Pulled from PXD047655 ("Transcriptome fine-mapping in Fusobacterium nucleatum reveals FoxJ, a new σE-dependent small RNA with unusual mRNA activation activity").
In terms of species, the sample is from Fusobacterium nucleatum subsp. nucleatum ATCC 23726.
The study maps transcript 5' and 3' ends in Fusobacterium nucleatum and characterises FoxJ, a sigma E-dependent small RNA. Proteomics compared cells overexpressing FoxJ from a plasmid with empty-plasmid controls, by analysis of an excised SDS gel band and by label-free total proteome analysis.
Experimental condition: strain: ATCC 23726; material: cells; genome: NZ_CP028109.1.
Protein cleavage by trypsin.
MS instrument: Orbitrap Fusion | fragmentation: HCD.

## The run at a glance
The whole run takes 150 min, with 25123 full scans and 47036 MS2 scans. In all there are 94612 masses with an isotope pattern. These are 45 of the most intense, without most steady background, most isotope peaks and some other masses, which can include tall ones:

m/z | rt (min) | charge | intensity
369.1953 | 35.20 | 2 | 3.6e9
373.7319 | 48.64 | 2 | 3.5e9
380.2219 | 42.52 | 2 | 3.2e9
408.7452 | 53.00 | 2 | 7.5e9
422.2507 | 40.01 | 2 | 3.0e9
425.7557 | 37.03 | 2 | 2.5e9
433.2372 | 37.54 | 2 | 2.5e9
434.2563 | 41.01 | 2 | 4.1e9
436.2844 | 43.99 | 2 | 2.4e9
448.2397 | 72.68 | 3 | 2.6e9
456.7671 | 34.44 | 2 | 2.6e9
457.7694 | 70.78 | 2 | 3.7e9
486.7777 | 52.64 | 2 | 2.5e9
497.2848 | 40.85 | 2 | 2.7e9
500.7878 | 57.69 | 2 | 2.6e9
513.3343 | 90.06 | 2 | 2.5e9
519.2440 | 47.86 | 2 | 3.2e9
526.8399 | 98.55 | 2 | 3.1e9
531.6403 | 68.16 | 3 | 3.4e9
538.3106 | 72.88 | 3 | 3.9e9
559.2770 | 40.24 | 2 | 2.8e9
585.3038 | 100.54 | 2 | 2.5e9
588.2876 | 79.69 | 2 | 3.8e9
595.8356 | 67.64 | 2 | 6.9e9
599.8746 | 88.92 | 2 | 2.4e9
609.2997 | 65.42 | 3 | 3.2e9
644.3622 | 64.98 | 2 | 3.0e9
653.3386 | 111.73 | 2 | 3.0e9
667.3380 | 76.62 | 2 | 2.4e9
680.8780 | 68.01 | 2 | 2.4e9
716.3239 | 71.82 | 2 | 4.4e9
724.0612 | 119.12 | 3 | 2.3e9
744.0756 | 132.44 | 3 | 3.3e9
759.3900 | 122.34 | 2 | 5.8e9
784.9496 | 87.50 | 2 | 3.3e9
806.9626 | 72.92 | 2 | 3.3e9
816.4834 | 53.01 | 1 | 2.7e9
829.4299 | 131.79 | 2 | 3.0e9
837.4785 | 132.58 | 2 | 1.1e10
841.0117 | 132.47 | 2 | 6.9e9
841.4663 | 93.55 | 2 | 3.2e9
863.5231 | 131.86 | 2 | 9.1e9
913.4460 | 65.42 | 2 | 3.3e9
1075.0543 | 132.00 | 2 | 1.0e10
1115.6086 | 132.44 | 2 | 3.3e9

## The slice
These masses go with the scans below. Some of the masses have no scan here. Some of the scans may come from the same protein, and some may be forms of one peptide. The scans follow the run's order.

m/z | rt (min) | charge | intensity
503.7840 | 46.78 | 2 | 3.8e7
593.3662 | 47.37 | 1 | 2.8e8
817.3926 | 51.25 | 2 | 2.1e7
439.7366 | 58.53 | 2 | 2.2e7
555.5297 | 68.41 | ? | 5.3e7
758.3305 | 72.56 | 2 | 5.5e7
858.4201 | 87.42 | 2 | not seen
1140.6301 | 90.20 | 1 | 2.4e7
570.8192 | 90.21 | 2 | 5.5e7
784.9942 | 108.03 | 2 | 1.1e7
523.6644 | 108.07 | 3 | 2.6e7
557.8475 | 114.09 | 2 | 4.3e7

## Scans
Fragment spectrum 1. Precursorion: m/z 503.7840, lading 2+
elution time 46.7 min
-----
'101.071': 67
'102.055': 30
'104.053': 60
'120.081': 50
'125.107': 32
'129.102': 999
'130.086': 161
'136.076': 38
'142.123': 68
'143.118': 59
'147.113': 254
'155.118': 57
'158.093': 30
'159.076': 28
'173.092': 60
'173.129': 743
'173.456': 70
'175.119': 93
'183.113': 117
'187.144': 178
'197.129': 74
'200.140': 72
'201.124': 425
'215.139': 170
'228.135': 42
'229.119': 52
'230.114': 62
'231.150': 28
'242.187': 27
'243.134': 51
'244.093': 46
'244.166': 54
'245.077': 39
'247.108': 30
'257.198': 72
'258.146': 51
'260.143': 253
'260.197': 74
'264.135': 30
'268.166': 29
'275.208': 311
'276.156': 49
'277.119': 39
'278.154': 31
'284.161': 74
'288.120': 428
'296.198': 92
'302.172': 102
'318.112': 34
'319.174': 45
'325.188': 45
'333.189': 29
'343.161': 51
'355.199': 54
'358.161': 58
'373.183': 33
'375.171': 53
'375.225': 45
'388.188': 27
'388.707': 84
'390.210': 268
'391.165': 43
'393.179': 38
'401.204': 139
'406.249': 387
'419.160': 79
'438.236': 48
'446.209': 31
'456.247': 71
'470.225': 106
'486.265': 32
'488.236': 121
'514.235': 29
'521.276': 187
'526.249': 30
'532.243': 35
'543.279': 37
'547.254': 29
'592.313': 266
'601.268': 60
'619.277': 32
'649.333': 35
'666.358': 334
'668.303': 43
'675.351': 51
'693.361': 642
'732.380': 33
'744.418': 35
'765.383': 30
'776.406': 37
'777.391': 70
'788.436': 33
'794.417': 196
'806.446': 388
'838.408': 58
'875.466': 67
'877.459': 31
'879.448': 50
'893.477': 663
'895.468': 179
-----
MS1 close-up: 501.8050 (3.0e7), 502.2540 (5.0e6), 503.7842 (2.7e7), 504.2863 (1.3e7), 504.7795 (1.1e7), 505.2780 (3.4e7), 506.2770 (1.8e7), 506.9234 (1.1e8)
Putative peptide: ISLTADMKK
Est. probability: 99%
From: 8-amino-7-oxononanoate synthase (bioF, D5RDM5)
Peak annotations: imm(M) 104.05 | y1-H2O 129.10 | y1-NH3 130.09 | y1 147.11 | TA internal 173.09 | a2 173.13 | b2-H2O 183.11 | b2 201.12 | y2-H2O 257.20 | MK internal 260.14 | y2 275.21 | SLT-H2O internal 284.16 | TAD internal 288.12 | b3-H2O 296.20 | SLT internal 302.17 | ADM internal 318.11 | DMK internal 375.17 | LTAD internal 401.20 | y3 406.25 | TADM internal 419.16 | y8-H2O++ 438.24 | ADMK internal 446.21 | y4 521.28 | y5 592.31 | y6-H2O 675.35 | y6 693.36 | y7-H2O 788.44 | y7 806.45 | y8-H2O 875.47 | y8 893.48
Likely co-fragmented peptide: ITQYLGTGR/2 at m/z 504.78, with y1 175.12 | b2 215.14 | y3 333.19 | y4 390.21 | y6 666.36 | y7 794.42 | y8 895.47

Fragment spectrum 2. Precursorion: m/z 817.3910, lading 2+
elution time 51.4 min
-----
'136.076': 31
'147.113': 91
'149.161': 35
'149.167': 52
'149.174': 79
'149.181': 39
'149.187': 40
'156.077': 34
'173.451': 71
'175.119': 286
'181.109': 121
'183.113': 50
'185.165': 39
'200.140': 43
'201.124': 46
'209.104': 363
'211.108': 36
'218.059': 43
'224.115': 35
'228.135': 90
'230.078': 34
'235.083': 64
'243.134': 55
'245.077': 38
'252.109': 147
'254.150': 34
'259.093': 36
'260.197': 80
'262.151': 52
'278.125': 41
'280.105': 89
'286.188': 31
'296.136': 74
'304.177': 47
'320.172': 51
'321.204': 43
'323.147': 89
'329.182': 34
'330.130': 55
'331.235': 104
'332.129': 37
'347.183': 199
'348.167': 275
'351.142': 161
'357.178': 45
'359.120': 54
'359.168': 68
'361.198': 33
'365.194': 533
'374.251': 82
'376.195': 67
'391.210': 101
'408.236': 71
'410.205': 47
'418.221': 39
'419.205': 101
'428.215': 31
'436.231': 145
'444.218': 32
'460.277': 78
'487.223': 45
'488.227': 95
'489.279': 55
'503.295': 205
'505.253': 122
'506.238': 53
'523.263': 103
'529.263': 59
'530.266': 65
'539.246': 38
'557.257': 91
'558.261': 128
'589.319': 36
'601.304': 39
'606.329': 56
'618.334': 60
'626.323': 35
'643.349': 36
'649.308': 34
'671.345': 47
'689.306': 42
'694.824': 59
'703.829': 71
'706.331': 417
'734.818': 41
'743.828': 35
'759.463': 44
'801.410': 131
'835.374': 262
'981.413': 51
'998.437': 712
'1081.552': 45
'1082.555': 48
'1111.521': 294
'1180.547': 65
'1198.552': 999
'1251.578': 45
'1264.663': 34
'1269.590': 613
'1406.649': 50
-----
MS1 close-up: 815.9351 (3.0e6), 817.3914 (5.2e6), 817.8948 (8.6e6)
Putative peptide: LNHASIYEGC[+57.0215]INSR
Est. probability: 99%
From: 8-amino-7-oxononanoate synthase (bioF, D5RDM5)
Peak annotations: imm(Y) 136.08 | y1 175.12 | HA-CO internal 181.11 | SI-H2O internal 183.11 | a2 200.14 | SI internal 201.12 | HA internal 209.10 | b2-NH3 211.11 | GC[+57.0215] internal 218.06 | NH-CO internal 224.12 | b2 228.14 | NH internal 252.11 | y2 262.15 | HAS-H2O internal 278.13 | HAS internal 296.14 | NHA internal 323.15 | b3-H2O 347.18 | b3-NH3 348.17 | y3-NH3 359.17 | b3 365.19 | y3 376.20 | a4 408.24 | b4-H2O 418.22 | b4-NH3 419.21 | b4 436.23 | y4 489.28 | b5-H2O 505.25 | b5-NH3 506.24 | b5 523.26 | b6-H2O 618.33 | y5 649.31 | y6-NH3 689.31 | y12-H2O++ 694.82 | y12++ 703.83 | y6 706.33 | y7 835.37 | y8-NH3 981.41 | y8 998.44 | y9 1111.52 | y10-H2O 1180.55 | y10 1198.55 | y11-H2O 1251.58 | y11 1269.59 | y12 1406.65

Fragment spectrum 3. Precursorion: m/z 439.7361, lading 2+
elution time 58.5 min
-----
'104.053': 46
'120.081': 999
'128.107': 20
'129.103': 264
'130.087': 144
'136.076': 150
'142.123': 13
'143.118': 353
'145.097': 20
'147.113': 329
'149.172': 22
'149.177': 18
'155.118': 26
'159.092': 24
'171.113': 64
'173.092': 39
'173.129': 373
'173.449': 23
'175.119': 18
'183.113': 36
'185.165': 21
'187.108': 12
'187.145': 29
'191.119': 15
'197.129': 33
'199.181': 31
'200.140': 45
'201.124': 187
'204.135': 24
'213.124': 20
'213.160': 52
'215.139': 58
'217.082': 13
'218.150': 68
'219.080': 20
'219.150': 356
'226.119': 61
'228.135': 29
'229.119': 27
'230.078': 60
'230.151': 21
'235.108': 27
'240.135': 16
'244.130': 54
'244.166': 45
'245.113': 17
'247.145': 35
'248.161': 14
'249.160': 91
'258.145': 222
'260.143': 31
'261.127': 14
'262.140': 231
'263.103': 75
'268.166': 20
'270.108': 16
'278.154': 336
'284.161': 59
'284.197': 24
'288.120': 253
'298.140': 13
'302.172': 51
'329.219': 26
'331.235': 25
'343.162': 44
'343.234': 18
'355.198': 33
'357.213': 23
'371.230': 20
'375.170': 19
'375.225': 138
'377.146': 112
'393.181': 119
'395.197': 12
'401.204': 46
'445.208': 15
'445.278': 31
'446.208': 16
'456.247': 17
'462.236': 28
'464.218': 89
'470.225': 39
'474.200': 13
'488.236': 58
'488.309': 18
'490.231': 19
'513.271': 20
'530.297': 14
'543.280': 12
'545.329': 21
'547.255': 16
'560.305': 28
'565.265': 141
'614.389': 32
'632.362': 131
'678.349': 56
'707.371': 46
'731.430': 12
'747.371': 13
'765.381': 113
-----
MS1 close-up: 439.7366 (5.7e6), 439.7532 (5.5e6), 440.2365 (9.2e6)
Compared with scan 1, this peptide measures about 128.10 Da lighter. The peaks in common include that scan's b2 and y1. Moved by the same mass: scan 1's y3 to 278.15 (y2 here), y4 to 393.18 (y3 here), y5 to 464.22 (y4 here), y6 to 565.27 (y5 here), y7 to 678.35 (y6 here).
Putative peptide: ISLTADMK
Est. probability: 99%
From: 8-amino-7-oxononanoate synthase (bioF, D5RDM5)
Peak annotations: imm(M) 104.05 | y1-H2O 129.10 | y1-NH3 130.09 | y1 147.11 | a2 173.13 | b2-H2O 183.11 | b2 201.12 | y2-H2O 260.14 | y2-NH3 261.13 | TAD-H2O internal 270.11 | y2 278.15 | SLT-H2O internal 284.16 | TAD internal 288.12 | SLT internal 302.17 | y3-H2O 375.17 | y3 393.18 | LTAD internal 401.20 | y4-H2O 446.21 | y4 464.22 | y5-H2O 547.26 | y5 565.27 | y6 678.35 | y7-H2O 747.37 | y7 765.38
Likely co-fragmented peptide: AVFDNLAK/2 at m/z 439.24, with b2 171.11 | y2 218.15 | y3 331.24 | y4 445.28 | y5 560.31 | y6 707.37

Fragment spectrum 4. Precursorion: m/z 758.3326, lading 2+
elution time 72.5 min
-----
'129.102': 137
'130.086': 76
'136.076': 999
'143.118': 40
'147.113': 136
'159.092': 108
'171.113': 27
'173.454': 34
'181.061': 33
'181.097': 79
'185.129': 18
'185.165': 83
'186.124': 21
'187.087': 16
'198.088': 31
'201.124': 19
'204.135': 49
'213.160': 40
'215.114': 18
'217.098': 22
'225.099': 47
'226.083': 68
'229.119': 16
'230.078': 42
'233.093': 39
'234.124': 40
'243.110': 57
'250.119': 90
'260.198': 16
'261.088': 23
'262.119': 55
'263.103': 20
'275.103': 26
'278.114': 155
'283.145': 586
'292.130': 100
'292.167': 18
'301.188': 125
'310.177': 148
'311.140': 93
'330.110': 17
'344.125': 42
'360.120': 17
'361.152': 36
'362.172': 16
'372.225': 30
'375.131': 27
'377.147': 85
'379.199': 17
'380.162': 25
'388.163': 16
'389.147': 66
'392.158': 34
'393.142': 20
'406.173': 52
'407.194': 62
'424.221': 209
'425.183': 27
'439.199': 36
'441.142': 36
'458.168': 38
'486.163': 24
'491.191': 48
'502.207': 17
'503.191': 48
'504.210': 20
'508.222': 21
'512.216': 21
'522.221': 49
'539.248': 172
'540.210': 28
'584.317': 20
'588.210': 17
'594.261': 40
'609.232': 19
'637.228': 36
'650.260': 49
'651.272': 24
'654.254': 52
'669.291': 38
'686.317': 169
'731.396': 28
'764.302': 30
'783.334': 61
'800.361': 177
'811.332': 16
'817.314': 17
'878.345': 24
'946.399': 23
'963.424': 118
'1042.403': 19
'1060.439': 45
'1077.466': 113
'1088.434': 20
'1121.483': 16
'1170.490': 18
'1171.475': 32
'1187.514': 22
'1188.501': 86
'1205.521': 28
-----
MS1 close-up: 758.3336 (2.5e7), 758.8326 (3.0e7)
Putative peptide: FYQNYNFDNYK
Est. probability: 99%
From: 8-amino-7-oxononanoate synthase (bioF, D5RDM5)
Peak annotations: y1-H2O 129.10 | y1-NH3 130.09 | imm(Y) 136.08 | y1 147.11 | QN-CO internal 215.11 | DN internal 230.08 | NF-CO internal 234.12 | QN internal 243.11 | NY-CO internal 250.12 | NF internal 262.12 | FD internal 263.10 | NY internal 278.11 | a2 283.15 | YQ internal 292.13 | y2-H2O 292.17 | y2 310.18 | b2 311.14 | NFD internal 377.15 | NYN internal 392.16 | DNY internal 393.14 | YQN internal 406.17 | y3-NH3 407.19 | y3 424.22 | YNF internal 425.18 | b3 439.20 | NFDN internal 491.19 | y4-NH3 522.22 | y4 539.25 | YNFD internal 540.21 | y9-H2O++ 594.26 | y5-NH3 669.29 | y5 686.32 | y6-NH3 783.33 | y6 800.36 | y7-NH3 946.40 | y7 963.42 | y8-NH3 1060.44 | y8 1077.47 | y9-H2O 1187.51 | y9-NH3 1188.50 | y9 1205.52

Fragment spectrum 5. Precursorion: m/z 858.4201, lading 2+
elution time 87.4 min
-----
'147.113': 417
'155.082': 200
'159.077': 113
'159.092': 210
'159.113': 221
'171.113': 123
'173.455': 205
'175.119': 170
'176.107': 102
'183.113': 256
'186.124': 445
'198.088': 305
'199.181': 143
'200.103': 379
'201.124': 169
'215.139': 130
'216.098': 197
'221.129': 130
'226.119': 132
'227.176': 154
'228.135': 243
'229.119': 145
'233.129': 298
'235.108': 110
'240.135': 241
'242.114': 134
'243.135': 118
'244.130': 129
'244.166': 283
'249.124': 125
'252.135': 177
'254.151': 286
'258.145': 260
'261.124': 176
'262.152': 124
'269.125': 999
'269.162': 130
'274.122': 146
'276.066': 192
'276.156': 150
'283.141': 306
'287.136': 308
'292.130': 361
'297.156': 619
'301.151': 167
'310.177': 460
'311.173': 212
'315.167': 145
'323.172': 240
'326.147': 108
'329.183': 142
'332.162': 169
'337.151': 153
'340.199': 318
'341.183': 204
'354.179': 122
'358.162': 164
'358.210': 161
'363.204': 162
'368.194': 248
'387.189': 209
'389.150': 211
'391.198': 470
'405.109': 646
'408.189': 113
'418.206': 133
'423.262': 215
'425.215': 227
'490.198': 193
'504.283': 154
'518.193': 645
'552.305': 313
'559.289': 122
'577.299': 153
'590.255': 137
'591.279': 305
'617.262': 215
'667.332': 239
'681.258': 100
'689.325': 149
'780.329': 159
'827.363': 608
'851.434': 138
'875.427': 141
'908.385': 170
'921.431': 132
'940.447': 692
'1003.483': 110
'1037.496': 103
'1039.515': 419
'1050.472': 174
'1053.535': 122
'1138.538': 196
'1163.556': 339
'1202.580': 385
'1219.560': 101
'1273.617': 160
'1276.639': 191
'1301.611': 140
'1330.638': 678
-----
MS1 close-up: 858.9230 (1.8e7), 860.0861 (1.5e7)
Putative peptide: AGASVGAYVIC[+57.0215]DEIYK
Est. probability: 99%
From: 8-amino-7-oxononanoate synthase (bioF, D5RDM5)
Peak annotations: y1 147.11 | GAS-H2O internal 198.09 | b3 200.10 | GAS internal 216.10 | SVG-H2O internal 226.12 | VGA internal 228.14 | ASV-H2O internal 240.14 | SVG internal 244.13 | ASV internal 258.15 | b4-H2O 269.13 | b4 287.14 | GAY internal 292.13 | y2 310.18 | GASV internal 315.17 | DEI internal 358.16 | b5-H2O 368.19 | IC[+57.0215]D internal 389.15 | VGAY internal 391.20 | C[+57.0215]DE internal 405.11 | y3 423.26 | b6-H2O 425.22 | IC[+57.0215]DE internal 518.19 | y4 552.31 | y5 667.33 | y6 827.36 | y7 940.45 | y8 1039.52 | y9 1202.58 | y10 1273.62 | y11 1330.64

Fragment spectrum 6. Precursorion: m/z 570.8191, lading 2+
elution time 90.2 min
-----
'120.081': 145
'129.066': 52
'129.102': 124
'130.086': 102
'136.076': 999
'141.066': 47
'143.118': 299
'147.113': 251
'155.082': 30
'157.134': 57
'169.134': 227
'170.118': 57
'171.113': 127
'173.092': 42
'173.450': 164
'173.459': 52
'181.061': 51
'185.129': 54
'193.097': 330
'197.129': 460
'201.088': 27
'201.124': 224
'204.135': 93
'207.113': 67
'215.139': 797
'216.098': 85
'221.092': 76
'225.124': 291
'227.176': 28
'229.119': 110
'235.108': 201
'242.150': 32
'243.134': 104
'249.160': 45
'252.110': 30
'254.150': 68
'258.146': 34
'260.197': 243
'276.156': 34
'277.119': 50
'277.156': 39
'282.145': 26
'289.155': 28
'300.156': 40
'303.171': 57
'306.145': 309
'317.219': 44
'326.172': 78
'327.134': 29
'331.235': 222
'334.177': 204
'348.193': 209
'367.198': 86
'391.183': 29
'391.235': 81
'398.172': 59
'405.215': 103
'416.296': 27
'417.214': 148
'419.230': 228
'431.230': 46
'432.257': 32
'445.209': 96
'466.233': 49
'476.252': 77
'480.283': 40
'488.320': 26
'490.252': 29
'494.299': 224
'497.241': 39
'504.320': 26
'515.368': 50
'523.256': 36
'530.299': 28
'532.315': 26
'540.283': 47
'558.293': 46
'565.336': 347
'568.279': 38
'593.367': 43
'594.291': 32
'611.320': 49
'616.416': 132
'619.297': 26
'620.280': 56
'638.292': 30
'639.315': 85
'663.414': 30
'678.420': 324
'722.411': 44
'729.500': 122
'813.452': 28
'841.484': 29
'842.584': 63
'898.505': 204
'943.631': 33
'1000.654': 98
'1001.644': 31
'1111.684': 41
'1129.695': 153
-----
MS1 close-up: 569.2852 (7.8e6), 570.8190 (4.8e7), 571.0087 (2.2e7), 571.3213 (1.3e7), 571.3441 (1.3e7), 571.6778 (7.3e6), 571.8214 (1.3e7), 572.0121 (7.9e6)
Putative peptide: ELGYLAYAIK
Est. probability: 99%
From: 8-amino-7-oxononanoate synthase (bioF, D5RDM5)
Peak annotations: y1-H2O 129.10 | y1-NH3 130.09 | imm(Y) 136.08 | y1 147.11 | a2 215.14 | b2-H2O 225.12 | b2 243.13 | y2 260.20 | b3-H2O 282.15 | b3 300.16 | AYA internal 306.15 | y3 331.24 | LGY internal 334.18 | YLA internal 348.19 | GYLA internal 405.22 | LAYA internal 419.23 | b4-H2O 445.21 | y4 494.30 | b5-H2O 558.29 | y5 565.34 | y6 678.42 | y7 841.48 | y8 898.51
Likely co-fragmented peptide: AVSQPVEGTILTVIRK/3 at m/z 571.01, with b2 171.11 | b3 258.15 | y3 416.30 | y4 515.37 | y5 616.42 | y6 729.50 | y7 842.58 | y8 943.63 | y9 1000.65 | y10 1129.70

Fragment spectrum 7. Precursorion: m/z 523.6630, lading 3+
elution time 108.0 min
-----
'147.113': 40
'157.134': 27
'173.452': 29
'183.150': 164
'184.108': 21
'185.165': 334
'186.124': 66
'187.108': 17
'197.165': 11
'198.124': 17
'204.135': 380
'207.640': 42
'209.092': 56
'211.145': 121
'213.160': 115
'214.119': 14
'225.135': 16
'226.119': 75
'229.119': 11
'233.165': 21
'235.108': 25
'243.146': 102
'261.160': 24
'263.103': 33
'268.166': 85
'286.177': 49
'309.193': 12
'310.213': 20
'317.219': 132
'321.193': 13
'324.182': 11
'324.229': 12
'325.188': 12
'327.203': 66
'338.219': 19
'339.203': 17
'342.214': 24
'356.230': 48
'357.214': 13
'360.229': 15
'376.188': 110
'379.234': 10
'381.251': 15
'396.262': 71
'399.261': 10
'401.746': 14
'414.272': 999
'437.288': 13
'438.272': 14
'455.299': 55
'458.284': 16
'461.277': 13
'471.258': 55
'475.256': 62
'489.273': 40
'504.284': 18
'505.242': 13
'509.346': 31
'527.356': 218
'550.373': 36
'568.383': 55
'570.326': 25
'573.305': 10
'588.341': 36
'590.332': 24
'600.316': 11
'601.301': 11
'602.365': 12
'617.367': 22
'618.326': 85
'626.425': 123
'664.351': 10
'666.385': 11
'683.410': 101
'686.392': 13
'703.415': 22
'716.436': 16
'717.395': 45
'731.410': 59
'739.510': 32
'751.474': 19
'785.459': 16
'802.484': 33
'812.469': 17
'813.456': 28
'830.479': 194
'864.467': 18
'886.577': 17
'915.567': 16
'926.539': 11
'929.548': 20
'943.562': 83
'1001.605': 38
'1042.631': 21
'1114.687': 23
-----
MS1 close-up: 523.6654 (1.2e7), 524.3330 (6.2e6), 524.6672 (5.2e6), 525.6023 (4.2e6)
Putative peptide: LVNKIDFLVIPLGK
Est. probability: 99%
From: 8-amino-7-oxononanoate synthase (bioF, D5RDM5)
Peak annotations: y1 147.11 | IP-CO internal 183.15 | a2 185.17 | y2-H2O 186.12 | y2-NH3 187.11 | y2 204.14 | y4++ 207.64 | IP internal 211.15 | b2 213.16 | VN internal 214.12 | ID internal 229.12 | FL-CO internal 233.17 | DF-CO internal 235.11 | NK internal 243.15 | FL internal 261.16 | DF internal 263.10 | PLG internal 268.17 | b3-H2O 309.19 | VIP internal 310.21 | y3 317.22 | IPL internal 324.23 | b3 327.20 | VNK internal 342.21 | NKI internal 356.23 | KID internal 357.21 | FLV internal 360.23 | IDF internal 376.19 | IPLG internal 381.25 | y4-H2O 396.26 | y4 414.27 | b4-H2O 437.29 | b4-NH3 438.27 | b4 455.30 | NKID internal 471.26 | DFLV internal 475.26 | IDFL internal 489.27 | KIDF internal 504.28 | y5 527.36 | b5-H2O 550.37 | b5 568.38 | y6 626.43 | b6-NH3 666.39 | b6 683.41 | y7 739.51 | a7 802.48 | b7-H2O 812.47 | b7-NH3 813.46 | b7 830.48 | y8 886.58 | a8 915.57 | b8-NH3 926.54 | b8 943.56 | y9 1001.61 | b9 1042.63 | y10 1114.69

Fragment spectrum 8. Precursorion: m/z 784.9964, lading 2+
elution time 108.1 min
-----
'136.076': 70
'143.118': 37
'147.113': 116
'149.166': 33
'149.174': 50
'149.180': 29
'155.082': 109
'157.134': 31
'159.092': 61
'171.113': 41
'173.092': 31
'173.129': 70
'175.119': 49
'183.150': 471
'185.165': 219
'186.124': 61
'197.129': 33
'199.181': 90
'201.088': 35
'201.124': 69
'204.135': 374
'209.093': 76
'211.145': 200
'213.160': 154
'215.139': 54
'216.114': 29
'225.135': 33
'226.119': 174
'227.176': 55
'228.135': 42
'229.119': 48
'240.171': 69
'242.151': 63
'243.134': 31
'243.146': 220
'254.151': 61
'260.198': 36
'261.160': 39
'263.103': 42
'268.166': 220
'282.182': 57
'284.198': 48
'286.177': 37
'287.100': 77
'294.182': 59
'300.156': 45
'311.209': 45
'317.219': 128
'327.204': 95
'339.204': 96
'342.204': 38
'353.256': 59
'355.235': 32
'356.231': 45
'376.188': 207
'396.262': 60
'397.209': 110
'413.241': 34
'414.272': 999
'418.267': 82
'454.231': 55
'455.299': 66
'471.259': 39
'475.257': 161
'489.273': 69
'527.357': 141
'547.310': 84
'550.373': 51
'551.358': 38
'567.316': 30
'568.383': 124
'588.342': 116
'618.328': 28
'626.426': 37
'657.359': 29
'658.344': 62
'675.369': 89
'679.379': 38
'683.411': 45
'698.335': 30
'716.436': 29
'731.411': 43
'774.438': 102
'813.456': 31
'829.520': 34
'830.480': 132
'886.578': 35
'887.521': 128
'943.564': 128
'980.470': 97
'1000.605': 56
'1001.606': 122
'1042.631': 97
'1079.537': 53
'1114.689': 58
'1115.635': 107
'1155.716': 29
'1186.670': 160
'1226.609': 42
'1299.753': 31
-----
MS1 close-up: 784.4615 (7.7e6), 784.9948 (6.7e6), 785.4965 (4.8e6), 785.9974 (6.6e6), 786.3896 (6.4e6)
Same neutral mass as scan 7, at another charge and at about the same time. Shared peaks include that scan's y2, y3, y4, y5, y6, y8, y9 and y10.
Putative peptide: LVNKIDFLVIPLGK
Est. probability: 99%
From: 8-amino-7-oxononanoate synthase (bioF, D5RDM5)
Peak annotations: y1 147.11 | a2 185.17 | y2-H2O 186.12 | y2 204.14 | b2 213.16 | PLG internal 268.17 | y3 317.22 | b3 327.20 | NKI internal 356.23 | IDF internal 376.19 | y4-H2O 396.26 | y4 414.27 | b4 455.30 | NKID internal 471.26 | DFLV internal 475.26 | IDFL internal 489.27 | y5 527.36 | b5-H2O 550.37 | b5-NH3 551.36 | b5 568.38 | y6 626.43 | b6 683.41 | b7-NH3 813.46 | b7 830.48 | y8 886.58 | b8 943.56 | y9 1001.61 | b9 1042.63 | y10 1114.69 | b10 1155.72

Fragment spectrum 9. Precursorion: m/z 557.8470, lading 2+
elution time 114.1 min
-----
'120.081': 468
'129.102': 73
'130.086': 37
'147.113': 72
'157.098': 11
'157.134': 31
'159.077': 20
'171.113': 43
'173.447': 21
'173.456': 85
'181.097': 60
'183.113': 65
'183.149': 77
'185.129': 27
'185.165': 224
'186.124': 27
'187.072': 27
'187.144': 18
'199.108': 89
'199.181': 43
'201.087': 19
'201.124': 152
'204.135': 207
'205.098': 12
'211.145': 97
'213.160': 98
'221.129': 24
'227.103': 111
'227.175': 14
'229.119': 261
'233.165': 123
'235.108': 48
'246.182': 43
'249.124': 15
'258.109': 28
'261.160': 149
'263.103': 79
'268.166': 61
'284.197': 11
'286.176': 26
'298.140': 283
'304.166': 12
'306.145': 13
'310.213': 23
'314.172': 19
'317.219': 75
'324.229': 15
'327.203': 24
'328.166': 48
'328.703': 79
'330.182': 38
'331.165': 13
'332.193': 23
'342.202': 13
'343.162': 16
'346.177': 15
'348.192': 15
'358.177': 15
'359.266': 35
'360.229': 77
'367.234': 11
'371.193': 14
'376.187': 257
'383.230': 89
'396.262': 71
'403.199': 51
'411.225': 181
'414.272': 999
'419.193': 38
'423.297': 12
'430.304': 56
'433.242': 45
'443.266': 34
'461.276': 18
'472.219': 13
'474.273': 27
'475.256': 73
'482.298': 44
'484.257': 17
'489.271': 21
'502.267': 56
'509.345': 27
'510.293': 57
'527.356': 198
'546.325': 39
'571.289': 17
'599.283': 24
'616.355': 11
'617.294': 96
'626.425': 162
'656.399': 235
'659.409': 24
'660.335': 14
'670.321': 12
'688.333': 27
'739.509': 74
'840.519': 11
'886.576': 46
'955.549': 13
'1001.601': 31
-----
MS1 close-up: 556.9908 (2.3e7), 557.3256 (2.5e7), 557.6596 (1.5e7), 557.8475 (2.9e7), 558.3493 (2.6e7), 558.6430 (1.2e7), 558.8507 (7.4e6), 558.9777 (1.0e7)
Against scan 7, this peptide measures about 454.29 Da lighter. Recurring here: that scan's y2, y3, y4, y5, y6, y7, y8 and y9. Moved by the same mass: scan 7's b6 to 229.12 (b2 here), b7 to 376.19 (b3 here), b8 to 489.27 (b4 here).
Putative peptide: IDFLVIPLGK
Est. probability: 99%
From: 8-amino-7-oxononanoate synthase (bioF, D5RDM5)
Peak annotations: imm(F) 120.08 | y1-H2O 129.10 | y1-NH3 130.09 | y1 147.11 | LG internal 171.11 | IP-CO internal 183.15 | LV-CO internal 185.17 | y2-H2O 186.12 | a2 201.12 | y2 204.14 | IP internal 211.15 | LV internal 213.16 | b2 229.12 | FL-CO internal 233.17 | DF-CO internal 235.11 | FL internal 261.16 | DF internal 263.10 | PLG internal 268.17 | VIP internal 310.21 | y3 317.22 | IPL internal 324.23 | a3 348.19 | b3-H2O 358.18 | FLV internal 360.23 | b3 376.19 | y4-H2O 396.26 | y4 414.27 | LVIP internal 423.30 | a4 461.28 | DFLV internal 475.26 | b4 489.27 | y5 527.36 | y6 626.43 | y7 739.51 | y8 886.58 | y9 1001.60

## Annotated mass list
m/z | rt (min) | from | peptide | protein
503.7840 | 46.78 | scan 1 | ISLTADMKK | bioF
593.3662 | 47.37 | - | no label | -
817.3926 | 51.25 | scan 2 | LNHASIYEGC[+57.0215]INSR | bioF
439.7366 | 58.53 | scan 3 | ISLTADMK | bioF
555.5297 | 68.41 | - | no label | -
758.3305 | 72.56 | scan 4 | FYQNYNFDNYK | bioF
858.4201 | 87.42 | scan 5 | AGASVGAYVIC[+57.0215]DEIYK | bioF
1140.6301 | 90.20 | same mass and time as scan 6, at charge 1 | ELGYLAYAIK | bioF
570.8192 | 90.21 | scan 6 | ELGYLAYAIK | bioF
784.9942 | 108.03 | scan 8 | LVNKIDFLVIPLGK | bioF
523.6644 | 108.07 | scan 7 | LVNKIDFLVIPLGK | bioF
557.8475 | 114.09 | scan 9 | IDFLVIPLGK | bioF

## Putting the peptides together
- Scans 1, 2, 3, 4, 5, 6, 7, 8 and 9: 8 peptides of 8-amino-7-oxononanoate synthase (bioF, D5RDM5). These scans cover residues 50-60, 120-133, 213-242, 327-336 and 349-357 of its 377 residues.